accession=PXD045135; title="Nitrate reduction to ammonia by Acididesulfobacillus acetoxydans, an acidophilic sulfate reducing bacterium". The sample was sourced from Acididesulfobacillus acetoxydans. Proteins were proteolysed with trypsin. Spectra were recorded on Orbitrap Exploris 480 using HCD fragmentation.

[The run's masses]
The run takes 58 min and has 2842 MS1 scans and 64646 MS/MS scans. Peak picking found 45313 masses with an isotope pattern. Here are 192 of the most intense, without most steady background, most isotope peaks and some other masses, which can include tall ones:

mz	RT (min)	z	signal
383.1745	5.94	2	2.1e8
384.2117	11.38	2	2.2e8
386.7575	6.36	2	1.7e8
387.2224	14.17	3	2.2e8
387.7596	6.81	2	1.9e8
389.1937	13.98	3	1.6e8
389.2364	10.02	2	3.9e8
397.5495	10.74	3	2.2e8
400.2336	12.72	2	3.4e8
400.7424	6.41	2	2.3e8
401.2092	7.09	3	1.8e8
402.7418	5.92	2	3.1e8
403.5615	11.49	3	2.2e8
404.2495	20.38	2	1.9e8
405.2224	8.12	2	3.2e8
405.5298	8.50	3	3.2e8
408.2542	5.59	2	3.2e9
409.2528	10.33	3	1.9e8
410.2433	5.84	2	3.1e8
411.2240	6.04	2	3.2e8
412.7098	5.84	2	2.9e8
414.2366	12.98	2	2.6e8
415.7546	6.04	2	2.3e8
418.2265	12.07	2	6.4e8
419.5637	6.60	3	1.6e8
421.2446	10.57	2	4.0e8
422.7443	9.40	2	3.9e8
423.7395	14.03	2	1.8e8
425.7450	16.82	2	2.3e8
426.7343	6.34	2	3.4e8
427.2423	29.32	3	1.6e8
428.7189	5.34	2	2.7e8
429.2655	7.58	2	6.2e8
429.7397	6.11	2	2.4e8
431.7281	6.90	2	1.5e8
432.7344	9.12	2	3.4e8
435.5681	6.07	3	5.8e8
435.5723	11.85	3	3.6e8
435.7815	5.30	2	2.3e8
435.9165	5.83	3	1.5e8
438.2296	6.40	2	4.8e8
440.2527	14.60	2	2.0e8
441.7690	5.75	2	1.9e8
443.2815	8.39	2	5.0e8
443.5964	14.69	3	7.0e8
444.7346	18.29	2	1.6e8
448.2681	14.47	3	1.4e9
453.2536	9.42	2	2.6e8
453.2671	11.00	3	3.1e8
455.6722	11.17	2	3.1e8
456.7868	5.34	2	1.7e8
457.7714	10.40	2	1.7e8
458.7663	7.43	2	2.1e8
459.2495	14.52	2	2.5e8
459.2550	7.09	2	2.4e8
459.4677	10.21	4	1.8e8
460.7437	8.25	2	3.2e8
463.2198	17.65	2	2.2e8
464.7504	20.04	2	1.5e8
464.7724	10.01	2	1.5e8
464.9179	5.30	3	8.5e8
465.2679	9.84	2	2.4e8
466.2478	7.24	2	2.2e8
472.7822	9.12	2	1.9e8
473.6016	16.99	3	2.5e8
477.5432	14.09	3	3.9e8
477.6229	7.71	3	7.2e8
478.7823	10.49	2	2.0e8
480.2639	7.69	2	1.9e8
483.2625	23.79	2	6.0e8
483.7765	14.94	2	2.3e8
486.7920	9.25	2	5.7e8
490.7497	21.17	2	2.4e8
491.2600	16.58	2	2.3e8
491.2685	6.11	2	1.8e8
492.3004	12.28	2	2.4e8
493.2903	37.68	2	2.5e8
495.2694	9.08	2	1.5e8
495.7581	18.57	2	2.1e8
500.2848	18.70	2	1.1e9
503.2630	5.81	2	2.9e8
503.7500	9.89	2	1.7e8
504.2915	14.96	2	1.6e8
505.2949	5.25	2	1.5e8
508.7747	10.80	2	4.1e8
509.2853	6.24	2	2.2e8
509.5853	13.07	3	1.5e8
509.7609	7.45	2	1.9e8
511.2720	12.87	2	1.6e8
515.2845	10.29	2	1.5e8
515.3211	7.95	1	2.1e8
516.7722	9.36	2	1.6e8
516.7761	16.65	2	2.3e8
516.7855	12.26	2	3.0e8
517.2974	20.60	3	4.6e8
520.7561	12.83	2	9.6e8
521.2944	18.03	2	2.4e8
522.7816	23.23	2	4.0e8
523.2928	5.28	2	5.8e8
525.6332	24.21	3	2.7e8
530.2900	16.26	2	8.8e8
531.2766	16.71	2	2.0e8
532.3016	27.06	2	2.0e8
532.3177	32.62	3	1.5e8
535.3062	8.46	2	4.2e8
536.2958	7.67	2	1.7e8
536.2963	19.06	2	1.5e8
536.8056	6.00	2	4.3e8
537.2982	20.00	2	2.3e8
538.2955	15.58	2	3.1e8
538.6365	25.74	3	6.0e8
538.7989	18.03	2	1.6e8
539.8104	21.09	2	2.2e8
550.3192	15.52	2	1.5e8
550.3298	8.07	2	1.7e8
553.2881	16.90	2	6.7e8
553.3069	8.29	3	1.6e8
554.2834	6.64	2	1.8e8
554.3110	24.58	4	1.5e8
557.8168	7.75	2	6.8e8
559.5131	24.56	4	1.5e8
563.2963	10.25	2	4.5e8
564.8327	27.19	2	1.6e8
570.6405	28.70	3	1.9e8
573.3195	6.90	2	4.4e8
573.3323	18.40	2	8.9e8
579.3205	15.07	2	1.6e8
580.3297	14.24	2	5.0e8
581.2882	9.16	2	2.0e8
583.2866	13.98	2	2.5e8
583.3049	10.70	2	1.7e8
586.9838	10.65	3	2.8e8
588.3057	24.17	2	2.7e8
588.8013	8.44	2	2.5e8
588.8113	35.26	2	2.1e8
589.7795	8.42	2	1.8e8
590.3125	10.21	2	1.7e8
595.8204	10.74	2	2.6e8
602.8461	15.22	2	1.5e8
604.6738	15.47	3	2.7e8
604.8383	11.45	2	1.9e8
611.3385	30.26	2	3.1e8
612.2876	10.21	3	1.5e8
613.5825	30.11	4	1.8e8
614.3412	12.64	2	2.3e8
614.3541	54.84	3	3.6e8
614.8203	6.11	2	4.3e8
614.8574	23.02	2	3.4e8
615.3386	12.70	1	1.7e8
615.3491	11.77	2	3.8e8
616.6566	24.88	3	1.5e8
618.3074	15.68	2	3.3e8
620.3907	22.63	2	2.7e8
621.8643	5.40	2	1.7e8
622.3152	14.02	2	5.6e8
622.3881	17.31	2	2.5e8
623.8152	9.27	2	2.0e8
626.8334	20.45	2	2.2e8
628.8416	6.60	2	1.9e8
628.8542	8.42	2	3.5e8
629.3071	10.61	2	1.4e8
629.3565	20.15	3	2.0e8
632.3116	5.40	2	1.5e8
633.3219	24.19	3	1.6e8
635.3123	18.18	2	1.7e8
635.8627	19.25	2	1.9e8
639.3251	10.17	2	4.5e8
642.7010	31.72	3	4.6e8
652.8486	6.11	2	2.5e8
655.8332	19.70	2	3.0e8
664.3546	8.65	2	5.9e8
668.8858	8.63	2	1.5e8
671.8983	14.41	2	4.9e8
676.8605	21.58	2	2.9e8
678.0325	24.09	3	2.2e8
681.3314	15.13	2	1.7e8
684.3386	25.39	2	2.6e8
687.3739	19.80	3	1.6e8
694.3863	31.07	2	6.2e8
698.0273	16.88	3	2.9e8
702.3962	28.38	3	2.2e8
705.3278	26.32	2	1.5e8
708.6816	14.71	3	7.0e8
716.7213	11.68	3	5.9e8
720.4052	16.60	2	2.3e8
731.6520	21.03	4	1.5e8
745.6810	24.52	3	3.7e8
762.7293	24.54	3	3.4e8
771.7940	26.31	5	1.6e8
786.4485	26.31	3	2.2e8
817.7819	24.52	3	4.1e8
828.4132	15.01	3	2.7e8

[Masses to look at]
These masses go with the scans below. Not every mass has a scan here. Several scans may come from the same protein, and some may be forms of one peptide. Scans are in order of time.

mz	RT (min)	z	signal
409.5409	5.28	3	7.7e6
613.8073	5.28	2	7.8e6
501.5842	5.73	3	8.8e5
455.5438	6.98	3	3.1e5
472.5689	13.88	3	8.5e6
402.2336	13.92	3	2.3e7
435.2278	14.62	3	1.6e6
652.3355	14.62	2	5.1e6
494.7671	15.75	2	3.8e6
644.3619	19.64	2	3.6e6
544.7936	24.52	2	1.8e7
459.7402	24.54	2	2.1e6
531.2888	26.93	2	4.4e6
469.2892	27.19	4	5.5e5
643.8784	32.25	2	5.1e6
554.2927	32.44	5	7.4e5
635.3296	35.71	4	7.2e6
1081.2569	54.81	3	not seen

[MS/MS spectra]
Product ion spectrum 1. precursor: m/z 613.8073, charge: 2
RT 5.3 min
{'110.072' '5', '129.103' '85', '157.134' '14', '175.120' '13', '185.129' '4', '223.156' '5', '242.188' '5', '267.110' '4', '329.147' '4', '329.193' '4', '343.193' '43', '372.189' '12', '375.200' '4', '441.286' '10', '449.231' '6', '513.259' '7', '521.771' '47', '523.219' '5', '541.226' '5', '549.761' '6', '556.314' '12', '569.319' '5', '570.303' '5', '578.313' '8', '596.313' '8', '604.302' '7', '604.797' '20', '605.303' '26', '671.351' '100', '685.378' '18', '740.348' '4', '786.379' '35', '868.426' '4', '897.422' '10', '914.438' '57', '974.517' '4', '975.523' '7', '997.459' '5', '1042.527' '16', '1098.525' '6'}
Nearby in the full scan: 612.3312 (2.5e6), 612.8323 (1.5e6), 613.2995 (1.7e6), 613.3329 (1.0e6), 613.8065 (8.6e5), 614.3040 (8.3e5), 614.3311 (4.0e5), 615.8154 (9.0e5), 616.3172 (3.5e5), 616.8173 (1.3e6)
What each peak is: 175.12 is y1+ +R, 740.35 is y5+, 868.43 is y7+ +GA, 997.46 is y8+ +E, 1098.53 is y9+ +T, 549.76 is y9++, 604.80 is precursor-H2O++, 605.30 is precursor-NH3++, 110.07 is immonium H
Peptide call: KTEGAHWQNR [90%]

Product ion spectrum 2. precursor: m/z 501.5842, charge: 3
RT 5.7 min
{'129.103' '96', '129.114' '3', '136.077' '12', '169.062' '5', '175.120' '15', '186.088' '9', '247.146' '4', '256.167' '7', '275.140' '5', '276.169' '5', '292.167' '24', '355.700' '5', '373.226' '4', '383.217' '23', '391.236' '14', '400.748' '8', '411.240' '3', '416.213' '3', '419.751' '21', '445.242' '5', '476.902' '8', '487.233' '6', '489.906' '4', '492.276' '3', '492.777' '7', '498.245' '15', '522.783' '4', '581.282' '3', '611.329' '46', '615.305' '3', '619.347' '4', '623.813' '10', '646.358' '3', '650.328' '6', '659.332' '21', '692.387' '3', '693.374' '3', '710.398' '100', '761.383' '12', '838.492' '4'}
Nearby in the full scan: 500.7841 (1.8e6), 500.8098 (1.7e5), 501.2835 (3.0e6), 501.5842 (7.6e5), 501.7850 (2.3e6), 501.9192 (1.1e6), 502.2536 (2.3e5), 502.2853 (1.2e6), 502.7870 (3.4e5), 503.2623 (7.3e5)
What each peak is: 175.12 is y1+ +R, 400.75 is y6++, 522.78 is y8++ +ED, 623.81 is y10++ +SD, 416.21 is y10+++, 659.33 is y11++ +A, 186.09 is b2+ +GQ, 615.31 is y10-NH3++, 650.33 is y11-H2O++, 169.06 is b2-NH3+, 129.11 is immonium R
Peptide call: GQASDEDIREARR [90%]

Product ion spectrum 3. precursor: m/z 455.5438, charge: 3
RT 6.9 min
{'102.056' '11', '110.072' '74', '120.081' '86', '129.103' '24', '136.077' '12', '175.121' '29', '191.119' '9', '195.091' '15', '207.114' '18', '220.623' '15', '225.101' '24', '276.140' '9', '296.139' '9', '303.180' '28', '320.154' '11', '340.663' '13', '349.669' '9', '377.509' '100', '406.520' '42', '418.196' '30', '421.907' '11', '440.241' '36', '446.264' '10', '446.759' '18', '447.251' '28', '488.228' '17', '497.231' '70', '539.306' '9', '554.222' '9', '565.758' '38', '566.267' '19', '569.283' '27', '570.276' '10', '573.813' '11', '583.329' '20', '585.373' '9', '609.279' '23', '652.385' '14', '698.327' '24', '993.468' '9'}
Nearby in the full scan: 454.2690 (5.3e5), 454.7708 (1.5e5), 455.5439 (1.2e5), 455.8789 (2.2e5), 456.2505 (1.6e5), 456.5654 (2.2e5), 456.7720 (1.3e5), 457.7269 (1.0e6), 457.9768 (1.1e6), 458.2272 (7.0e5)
What each peak is: 175.12 is y1+ +R, 303.18 is y3+ +GA, 440.24 is y4+ +H, 220.62 is y4++, 569.28 is y5+ +E, 698.33 is y6+ +E, 349.67 is y6++, 418.20 is y7++ +H, 993.47 is y9+ +GT, 497.23 is y9++, 565.76 is y10++ +H, 377.51 is y10+++, 609.28 is y11++ +S, 406.52 is y11+++, 276.14 is y5-H2O++, 340.66 is y6-H2O++, 488.23 is y9-H2O++, 207.11 is a2+, 195.09 is internal-HG, 225.10 is internal-SH, 296.14 is internal-HGT, 102.06 is immonium E, 110.07 is immonium H, 120.08 is immonium F
Peptide call: FSHGTHEEHGAR [99%]

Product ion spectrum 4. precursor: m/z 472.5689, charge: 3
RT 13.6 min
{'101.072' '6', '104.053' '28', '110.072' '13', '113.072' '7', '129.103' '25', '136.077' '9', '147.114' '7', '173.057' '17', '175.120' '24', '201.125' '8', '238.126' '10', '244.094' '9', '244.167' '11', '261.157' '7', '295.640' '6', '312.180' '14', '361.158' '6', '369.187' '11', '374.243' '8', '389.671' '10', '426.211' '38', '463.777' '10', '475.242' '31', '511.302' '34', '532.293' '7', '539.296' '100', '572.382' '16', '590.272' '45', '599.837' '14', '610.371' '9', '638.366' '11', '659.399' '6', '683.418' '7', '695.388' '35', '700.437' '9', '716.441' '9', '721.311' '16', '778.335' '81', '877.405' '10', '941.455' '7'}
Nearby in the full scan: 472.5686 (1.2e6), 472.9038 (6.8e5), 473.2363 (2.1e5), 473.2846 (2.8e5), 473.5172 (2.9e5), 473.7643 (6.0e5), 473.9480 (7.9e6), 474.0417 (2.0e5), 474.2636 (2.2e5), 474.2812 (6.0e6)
What each peak is: 175.12 is y1+ +R, 312.18 is y2+ +H, 475.24 is y3+ +Y, 238.13 is y3++, 590.27 is y4+ +D, 295.64 is y4++, 721.31 is y5+ +M, 361.16 is y5++, 778.34 is y6+ +G, 389.67 is y6++, 877.41 is y7+ +V, 369.19 is b3+ +RPD, 426.21 is b4+ +G, 539.30 is b5+ +I, 638.37 is b6+ +V, 695.39 is b7+ +G, 941.46 is b9+ +MD, 511.30 is a5+, 610.37 is a6+, 104.05 is immonium M, 110.07 is immonium H, 136.08 is immonium Y
Peptide call: RPDGIVGMDYHR [99%]
Likely co-fragmented peptide: DGAQVVLGGK (2+), giving 147.11 is y1+, 173.06 is b2+, 244.09 is b3+, 261.16 is y3+, 374.24 is y4+, 572.38 is y6+, 700.44 is y7+

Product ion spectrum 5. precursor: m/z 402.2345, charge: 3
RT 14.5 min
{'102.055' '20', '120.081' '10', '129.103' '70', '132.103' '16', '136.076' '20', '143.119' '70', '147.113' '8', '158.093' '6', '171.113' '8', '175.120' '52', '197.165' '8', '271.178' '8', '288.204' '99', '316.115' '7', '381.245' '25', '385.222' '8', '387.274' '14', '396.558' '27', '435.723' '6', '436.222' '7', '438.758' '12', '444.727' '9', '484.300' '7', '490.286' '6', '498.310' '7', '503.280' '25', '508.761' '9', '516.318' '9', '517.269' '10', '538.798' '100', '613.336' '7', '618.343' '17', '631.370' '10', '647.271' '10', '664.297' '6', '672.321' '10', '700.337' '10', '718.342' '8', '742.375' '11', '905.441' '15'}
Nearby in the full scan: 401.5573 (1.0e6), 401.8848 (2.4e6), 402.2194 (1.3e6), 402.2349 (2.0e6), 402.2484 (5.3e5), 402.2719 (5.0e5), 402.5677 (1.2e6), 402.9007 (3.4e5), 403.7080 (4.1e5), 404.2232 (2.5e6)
What each peak is: 175.12 is y1+ +R, 381.25 is y6++, 438.76 is y7++ +D, 503.28 is y8++ +E, 538.80 is y9++ +A, 158.09 is y1-NH3+, 484.30 is y4-NH3+, 631.37 is y5-NH3+, 396.56 is precursor-NH3+++, 316.12 is internal-AED, 102.06 is immonium E, 120.08 is immonium F
Peptide call: KAEDIFAVRR [99%]

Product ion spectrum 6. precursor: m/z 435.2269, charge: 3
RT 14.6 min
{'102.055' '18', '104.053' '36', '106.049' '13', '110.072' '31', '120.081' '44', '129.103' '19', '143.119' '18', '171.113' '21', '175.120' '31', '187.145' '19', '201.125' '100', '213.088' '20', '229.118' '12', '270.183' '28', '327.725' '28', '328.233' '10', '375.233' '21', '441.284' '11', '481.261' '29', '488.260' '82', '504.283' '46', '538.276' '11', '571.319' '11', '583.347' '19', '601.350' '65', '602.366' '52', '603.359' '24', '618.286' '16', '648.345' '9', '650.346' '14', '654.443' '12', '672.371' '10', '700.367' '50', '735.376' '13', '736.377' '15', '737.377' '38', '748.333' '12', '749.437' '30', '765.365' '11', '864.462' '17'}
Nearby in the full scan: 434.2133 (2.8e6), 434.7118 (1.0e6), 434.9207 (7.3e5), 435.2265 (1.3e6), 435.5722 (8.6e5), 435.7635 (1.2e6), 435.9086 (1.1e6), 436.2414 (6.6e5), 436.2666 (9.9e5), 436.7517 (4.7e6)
What each peak is: 602.37 is y5+, 749.44 is y6+ +F, 864.46 is y7+ +D, 481.26 is y8++ +P, 538.28 is y9++ +N, 229.12 is b2+ +DI, 129.10 is y1-H2O+, 201.13 is a2+, 120.08 is immonium F
Peptide call: DINPDFPTRTK [99%]

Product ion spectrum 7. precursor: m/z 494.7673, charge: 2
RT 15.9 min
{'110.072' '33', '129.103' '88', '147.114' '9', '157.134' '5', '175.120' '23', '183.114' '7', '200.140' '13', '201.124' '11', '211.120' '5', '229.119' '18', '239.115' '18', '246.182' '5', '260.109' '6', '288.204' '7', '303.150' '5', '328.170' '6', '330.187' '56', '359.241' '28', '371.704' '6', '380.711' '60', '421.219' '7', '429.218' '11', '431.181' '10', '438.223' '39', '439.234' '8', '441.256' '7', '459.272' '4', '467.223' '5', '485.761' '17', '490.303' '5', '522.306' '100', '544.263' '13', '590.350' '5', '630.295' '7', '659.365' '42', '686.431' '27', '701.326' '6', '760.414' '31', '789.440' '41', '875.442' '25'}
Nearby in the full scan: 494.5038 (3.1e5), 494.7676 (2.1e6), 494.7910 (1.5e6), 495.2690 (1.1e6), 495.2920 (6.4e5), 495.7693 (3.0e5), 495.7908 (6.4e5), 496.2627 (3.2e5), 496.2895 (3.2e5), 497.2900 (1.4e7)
What each peak is: 175.12 is y1+ +R, 288.20 is y2+ +I, 359.24 is y3+ +A, 522.31 is y4+ +Y, 659.37 is y5+ +H, 330.19 is y5++, 760.41 is y6+ +T, 380.71 is y6++, 875.44 is y7+ +D, 438.22 is y7++, 229.12 is b2+ +LD, 467.22 is b4+ +TH, 630.30 is b5+ +Y, 701.33 is b6+ +A, 371.70 is y6-H2O++, 429.22 is y7-H2O++, 201.12 is a2+, 439.23 is a4+, 485.76 is precursor-H2O++, 211.12 is internal-TH-CO, 239.12 is internal-TH, 110.07 is immonium H
Peptide call: LDTHYAIR [99%]

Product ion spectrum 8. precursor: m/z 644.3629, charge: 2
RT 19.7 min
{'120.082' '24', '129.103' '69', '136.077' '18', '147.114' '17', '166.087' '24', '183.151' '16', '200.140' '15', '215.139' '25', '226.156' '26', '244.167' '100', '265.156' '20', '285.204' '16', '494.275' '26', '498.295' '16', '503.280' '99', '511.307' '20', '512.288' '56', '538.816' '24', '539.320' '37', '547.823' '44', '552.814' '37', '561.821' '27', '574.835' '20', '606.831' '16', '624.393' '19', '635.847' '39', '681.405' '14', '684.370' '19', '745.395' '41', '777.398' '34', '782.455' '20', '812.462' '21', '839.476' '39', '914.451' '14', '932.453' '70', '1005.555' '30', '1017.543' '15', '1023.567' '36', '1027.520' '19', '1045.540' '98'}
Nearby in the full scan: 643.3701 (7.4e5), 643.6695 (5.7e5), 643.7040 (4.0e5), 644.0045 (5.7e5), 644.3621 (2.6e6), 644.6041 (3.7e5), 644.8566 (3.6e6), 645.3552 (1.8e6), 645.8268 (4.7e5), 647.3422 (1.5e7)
What each peak is: 166.09 is y1+ +F, 265.16 is y2+ +V, 285.20 is b2+ +RK, 511.31 is b4+ +PE, 624.39 is b5+ +L, 681.41 is b6+ +G, 782.46 is b7+ +T, 839.48 is b8+ +G, 1023.57 is b10+ +PS, 512.29 is b10++, 561.82 is b11++ +V, 494.28 is b4-NH3+, 1005.56 is b10-H2O+, 503.28 is b10-H2O++, 552.81 is b11-H2O++, 635.85 is precursor-NH3++, 226.16 is internal-KP, 120.08 is immonium F
Peptide call: RKPELGTGPSVF [99%]

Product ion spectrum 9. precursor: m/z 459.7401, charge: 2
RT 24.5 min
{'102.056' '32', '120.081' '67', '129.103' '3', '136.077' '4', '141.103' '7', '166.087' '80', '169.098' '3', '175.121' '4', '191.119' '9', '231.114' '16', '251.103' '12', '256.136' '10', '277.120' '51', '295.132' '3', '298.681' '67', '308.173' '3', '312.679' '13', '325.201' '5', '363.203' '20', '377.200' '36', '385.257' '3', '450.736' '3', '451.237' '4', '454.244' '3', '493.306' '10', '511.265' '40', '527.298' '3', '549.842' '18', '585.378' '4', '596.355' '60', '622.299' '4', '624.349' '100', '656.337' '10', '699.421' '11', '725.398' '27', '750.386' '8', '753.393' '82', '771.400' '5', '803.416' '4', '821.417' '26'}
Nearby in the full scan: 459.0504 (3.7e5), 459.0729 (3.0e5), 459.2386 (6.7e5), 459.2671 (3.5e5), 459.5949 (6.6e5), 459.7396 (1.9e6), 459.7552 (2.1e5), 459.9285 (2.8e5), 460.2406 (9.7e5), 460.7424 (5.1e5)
What each peak is: 166.09 is y1+ +F, 295.13 is y2+ +E, 750.39 is y6+, 821.42 is y7+ +A, 169.10 is b2+ +PA, 325.20 is b3+ +R, 454.24 is b4+ +E, 511.27 is b5+ +G, 256.14 is b5++, 624.35 is b6+ +I, 312.68 is b6++, 753.39 is b7+ +E, 377.20 is b7++, 277.12 is y2-H2O+, 803.42 is y7-H2O+, 308.17 is b3-NH3+, 141.10 is a2+, 596.36 is a6+, 725.40 is a7+, 450.74 is precursor-H2O++, 102.06 is immonium E, 120.08 is immonium F, 451.24 is precursor-H2O++ isotope
Peptide call: PAREGIEF [99%]

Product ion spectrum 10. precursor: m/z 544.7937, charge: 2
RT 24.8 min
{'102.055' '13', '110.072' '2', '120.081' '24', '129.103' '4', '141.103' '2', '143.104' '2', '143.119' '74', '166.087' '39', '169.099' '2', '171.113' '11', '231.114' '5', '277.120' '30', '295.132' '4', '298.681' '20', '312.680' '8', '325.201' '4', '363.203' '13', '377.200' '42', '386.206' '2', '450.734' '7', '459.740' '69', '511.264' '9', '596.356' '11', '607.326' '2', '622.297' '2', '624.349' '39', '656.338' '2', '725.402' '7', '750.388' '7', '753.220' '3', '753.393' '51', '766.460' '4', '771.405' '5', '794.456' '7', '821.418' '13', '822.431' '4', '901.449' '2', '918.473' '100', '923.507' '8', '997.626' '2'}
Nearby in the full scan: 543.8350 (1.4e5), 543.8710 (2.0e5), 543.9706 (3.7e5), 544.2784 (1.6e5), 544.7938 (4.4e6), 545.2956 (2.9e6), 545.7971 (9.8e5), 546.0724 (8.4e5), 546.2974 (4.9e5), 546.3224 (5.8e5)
Against scan 9, this peptide measures about 170.11 Da heavier. Shared peaks include that scan's y1+, y2+, y6+ and y7+. Shifted by that mass: scan 9's b4+ to 624.35 (b6+ here), b6+ to 794.46 (b8+ here), b7+ to 923.51 (b9+ here).
What each peak is: 166.09 is y1+ +F, 295.13 is y2+ +E, 750.39 is y6+, 821.42 is y7+ +A, 918.47 is y8+ +P, 459.74 is y8++, 171.11 is b2+ +GI, 624.35 is b6+, 312.68 is b6++, 794.46 is b8+ +GI, 923.51 is b9+ +E, 277.12 is y2-H2O+, 901.45 is y8-NH3+, 450.73 is y8-H2O++, 607.33 is b6-NH3+, 143.12 is a2+, 596.36 is a6+, 766.46 is a8+, 141.10 is internal-PA-CO, 169.10 is internal-PA, 325.20 is internal-PAR, 511.26 is internal-PAREG, 102.06 is immonium E, 120.08 is immonium F
Peptide call: GIPAREGIEF [99%]

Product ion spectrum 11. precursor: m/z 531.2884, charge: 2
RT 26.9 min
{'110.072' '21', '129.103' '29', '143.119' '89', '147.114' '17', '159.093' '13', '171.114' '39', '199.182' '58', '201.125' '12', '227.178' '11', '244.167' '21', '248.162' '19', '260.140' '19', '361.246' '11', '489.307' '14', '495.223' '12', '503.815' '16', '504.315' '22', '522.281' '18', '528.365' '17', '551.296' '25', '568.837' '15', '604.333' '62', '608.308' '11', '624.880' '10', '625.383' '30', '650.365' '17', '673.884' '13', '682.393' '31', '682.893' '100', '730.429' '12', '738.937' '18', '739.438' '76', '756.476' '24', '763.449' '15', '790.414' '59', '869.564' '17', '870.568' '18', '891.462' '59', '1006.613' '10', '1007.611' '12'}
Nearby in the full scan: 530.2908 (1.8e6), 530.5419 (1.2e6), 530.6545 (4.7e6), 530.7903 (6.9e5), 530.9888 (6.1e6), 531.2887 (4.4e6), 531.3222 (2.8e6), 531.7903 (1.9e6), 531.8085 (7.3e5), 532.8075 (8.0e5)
What each peak is: 147.11 is y1+ +K, 248.16 is y2+ +T, 361.25 is y3+ +L, 489.31 is y4+ +Q, 604.33 is y5+ +D, 790.41 is y6+ +W, 891.46 is y7+ +T, 171.11 is b2+ +GL, 129.10 is y1-H2O+, 143.12 is a2+, 244.17 is a3+, 522.28 is precursor-H2O++, 159.09 is immonium W
Peptide call: GLTWDQLTK [99%]

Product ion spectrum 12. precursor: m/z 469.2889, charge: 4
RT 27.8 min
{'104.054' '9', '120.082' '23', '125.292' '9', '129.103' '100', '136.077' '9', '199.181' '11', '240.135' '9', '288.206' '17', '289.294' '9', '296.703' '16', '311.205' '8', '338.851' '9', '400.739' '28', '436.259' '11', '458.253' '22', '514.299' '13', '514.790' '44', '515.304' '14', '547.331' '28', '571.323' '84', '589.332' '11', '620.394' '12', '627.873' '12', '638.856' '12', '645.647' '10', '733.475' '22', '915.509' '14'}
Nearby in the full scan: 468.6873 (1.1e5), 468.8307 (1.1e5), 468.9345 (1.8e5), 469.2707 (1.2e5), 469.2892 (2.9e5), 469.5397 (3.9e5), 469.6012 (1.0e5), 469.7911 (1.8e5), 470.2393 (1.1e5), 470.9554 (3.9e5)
What each peak is: 288.21 is y2+ +IR, 514.30 is y4+ +PE, 571.32 is y5+ +G, 400.74 is y7++ +TK, 458.25 is y8++ +D, 514.79 is y9++ +L, 627.87 is y11++ +LI, 436.26 is b4+, 620.39 is b6+ +LA, 733.48 is b7+ +L
Peptide call: IGKHLALILDTKGPEIR [99%]

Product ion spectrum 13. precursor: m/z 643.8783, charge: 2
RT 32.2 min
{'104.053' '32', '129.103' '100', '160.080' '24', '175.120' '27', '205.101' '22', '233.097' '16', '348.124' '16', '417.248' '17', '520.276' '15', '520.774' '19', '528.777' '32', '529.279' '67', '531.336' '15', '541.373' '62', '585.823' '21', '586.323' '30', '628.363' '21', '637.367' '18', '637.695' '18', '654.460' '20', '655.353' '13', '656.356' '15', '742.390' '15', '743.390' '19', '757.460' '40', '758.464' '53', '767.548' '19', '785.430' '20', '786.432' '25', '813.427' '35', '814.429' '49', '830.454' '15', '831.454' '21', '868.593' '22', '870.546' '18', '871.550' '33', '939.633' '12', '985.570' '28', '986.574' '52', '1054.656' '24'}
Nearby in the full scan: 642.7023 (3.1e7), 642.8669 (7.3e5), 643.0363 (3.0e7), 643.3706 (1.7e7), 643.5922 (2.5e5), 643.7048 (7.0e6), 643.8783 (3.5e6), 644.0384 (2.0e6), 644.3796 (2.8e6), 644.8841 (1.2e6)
What each peak is: 541.37 is y5+, 654.46 is y6+ +I, 767.55 is y7+ +L, 868.59 is y8+ +T, 939.63 is y9+ +A, 1054.66 is y10+ +D, 233.10 is b2+ +MT, 348.12 is b3+ +D, 129.10 is y1-H2O+, 205.10 is a2+, 104.05 is immonium M
Peptide call: MTDATLIPLIAK [99%]
Likely co-fragmented peptide: AAIRNESAKDLLNLLER (3+), giving 175.12 is y1+, 417.25 is y3+, 655.35 is b6+, 742.39 is b7+, 757.46 is y6+, 813.43 is b8+, 870.55 is y7+, 985.57 is y8+

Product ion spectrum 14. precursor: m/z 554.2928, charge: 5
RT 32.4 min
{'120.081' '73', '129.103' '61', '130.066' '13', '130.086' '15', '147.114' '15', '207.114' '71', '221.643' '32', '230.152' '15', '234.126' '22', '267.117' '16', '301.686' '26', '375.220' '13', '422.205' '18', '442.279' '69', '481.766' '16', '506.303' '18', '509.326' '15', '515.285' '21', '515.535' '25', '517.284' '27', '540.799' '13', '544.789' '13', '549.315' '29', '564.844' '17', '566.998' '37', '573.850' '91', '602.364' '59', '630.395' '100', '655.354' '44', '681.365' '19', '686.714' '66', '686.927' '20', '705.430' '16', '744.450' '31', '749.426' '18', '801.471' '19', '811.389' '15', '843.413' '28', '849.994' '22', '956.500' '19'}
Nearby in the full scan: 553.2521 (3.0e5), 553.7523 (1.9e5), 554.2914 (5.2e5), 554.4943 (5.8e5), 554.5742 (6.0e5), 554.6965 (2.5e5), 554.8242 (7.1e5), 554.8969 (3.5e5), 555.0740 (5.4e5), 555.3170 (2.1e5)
What each peak is: 147.11 is y1+ +K, 602.36 is y5+, 301.69 is y5++, 375.22 is y6++ +F, 686.71 is y17+++, 129.10 is y1-H2O+, 130.09 is y1-NH3+, 230.15 is y2-H2O+, 207.11 is a2+, 120.08 is immonium F
Peptide call: SFNFVDPRPYIKDINPDFPTRTK [60%]; alternatively other [40%]

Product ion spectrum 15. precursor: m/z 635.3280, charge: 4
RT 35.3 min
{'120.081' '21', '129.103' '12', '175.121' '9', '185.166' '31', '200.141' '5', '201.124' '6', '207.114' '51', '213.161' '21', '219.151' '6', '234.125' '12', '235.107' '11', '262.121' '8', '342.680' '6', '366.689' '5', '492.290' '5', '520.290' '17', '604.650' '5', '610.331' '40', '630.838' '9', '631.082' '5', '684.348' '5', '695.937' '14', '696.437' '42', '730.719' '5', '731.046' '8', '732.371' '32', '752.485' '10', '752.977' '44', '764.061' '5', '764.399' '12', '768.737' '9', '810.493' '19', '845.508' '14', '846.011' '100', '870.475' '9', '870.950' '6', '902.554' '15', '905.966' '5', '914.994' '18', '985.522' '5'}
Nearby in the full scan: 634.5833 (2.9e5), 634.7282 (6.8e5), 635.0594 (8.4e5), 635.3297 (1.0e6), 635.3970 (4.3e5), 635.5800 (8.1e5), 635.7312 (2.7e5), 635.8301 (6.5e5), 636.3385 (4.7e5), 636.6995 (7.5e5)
What each peak is: 175.12 is y1+ +R, 520.29 is y4+ +FPT, 732.37 is y6+ +PD, 366.69 is y6++, 914.99 is y15++, 610.33 is y15+++, 730.72 is y18+++ +FVD, 768.74 is y19+++ +N, 235.11 is b2+ +SF, 207.11 is a2+, 120.08 is immonium F
Peptide call: SFNFVDPRPYIKDINPDFPTR [90%]

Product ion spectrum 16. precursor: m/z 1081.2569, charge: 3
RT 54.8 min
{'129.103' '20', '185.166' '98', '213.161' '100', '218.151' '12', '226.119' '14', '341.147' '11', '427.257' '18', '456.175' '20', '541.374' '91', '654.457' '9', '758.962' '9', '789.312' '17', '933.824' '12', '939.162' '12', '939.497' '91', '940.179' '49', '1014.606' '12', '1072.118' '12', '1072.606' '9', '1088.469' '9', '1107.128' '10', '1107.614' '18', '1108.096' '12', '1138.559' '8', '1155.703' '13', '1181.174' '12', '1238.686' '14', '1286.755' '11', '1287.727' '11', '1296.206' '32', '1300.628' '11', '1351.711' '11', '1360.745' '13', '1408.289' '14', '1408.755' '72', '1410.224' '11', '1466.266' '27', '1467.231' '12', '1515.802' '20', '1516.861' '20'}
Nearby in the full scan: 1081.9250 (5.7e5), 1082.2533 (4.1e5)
What each peak is: 218.15 is y2+ +AK, 541.37 is y5+ +PLI, 654.46 is y6+ +I, 1155.70 is y11+, 1286.76 is y12+ +M, 1107.13 is y21++, 213.16 is b2+ +LV, 427.26 is b4+ +VD, 129.10 is y1-H2O+, 185.17 is a2+, 341.15 is internal-DPQ, 456.18 is internal-DPQD
Peptide call: LVVDPQDDFADGEILVTKMTDATLIPLIAK [90%]

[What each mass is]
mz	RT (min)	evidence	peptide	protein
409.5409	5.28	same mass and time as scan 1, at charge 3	KTEGAHWQNR	Pyruvate kinase (A0A8S0WZE6)
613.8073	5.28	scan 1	KTEGAHWQNR	Pyruvate kinase (A0A8S0WZE6)
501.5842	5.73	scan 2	GQASDEDIREARR	Cob(I)alamin adenosyltransferase (A0A8S0WFP7)
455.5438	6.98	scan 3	FSHGTHEEHGAR	Pyruvate kinase (A0A8S0WZE6)
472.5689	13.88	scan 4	RPDGIVGMDYHR	Hdr-like menaquinol oxidoreductase iron-sulfur subunit 1 (A0A8S0XAK9)
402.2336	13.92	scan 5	KAEDIFAVRR	Pyruvate kinase (A0A8S0WZE6)
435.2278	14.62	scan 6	DINPDFPTRTK	Hdr-like menaquinol oxidoreductase iron-sulfur subunit 1 (A0A8S0XAK9)
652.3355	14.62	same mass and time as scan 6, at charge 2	DINPDFPTRTK	Hdr-like menaquinol oxidoreductase iron-sulfur subunit 1 (A0A8S0XAK9)
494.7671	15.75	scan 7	LDTHYAIR	Hdr-like menaquinol oxidoreductase iron-sulfur subunit 1 (A0A8S0XAK9)
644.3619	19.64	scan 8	RKPELGTGPSVF	Hdr-like menaquinol oxidoreductase iron-sulfur subunit 1 (A0A8S0XAK9)
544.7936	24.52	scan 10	GIPAREGIEF	Cob(I)alamin adenosyltransferase (A0A8S0WFP7)
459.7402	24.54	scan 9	PAREGIEF	Cob(I)alamin adenosyltransferase (A0A8S0WFP7)
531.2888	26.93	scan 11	GLTWDQLTK	Dimethyl sulfoxide reductase DmsA (A0A8S0WHC7)
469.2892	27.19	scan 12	IGKHLALILDTKGPEIR	Pyruvate kinase (A0A8S0WZE6)
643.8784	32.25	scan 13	MTDATLIPLIAK	Pyruvate kinase (A0A8S0WZE6)
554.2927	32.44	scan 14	SFNFVDPRPYIKDINPDFPTRTK (uncertain)	Hdr-like menaquinol oxidoreductase iron-sulfur subunit 1 (A0A8S0XAK9), if the peptide is right
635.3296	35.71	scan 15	SFNFVDPRPYIKDINPDFPTR	Hdr-like menaquinol oxidoreductase iron-sulfur subunit 1 (A0A8S0XAK9)
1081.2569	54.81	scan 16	LVVDPQDDFADGEILVTKMTDATLIPLIAK	Pyruvate kinase (A0A8S0WZE6)

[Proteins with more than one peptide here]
- Scans 1, 3, 5, 12, 13 and 16: 6 peptides of Pyruvate kinase (DEACI_2592, A0A8S0WZE6). These scans cover residues 35-46, 57-73, 195-204, 332-341 and 488-517 of its 577 residues.
- Scans 2, 9 and 10: 3 peptides of Cob(I)alamin adenosyltransferase (DEACI_1896, A0A8S0WFP7). These scans cover residues 76-88 and 168-177 of its 177 residues.
- Scans 4, 6, 7, 8 and 15: 5 peptides of Hdr-like menaquinol oxidoreductase iron-sulfur subunit 1 (DEACI_0675, A0A8S0XAK9). These scans cover residues 149-160, 177-199 and 244-263 of its 273 residues. Scan 14 may belong here too.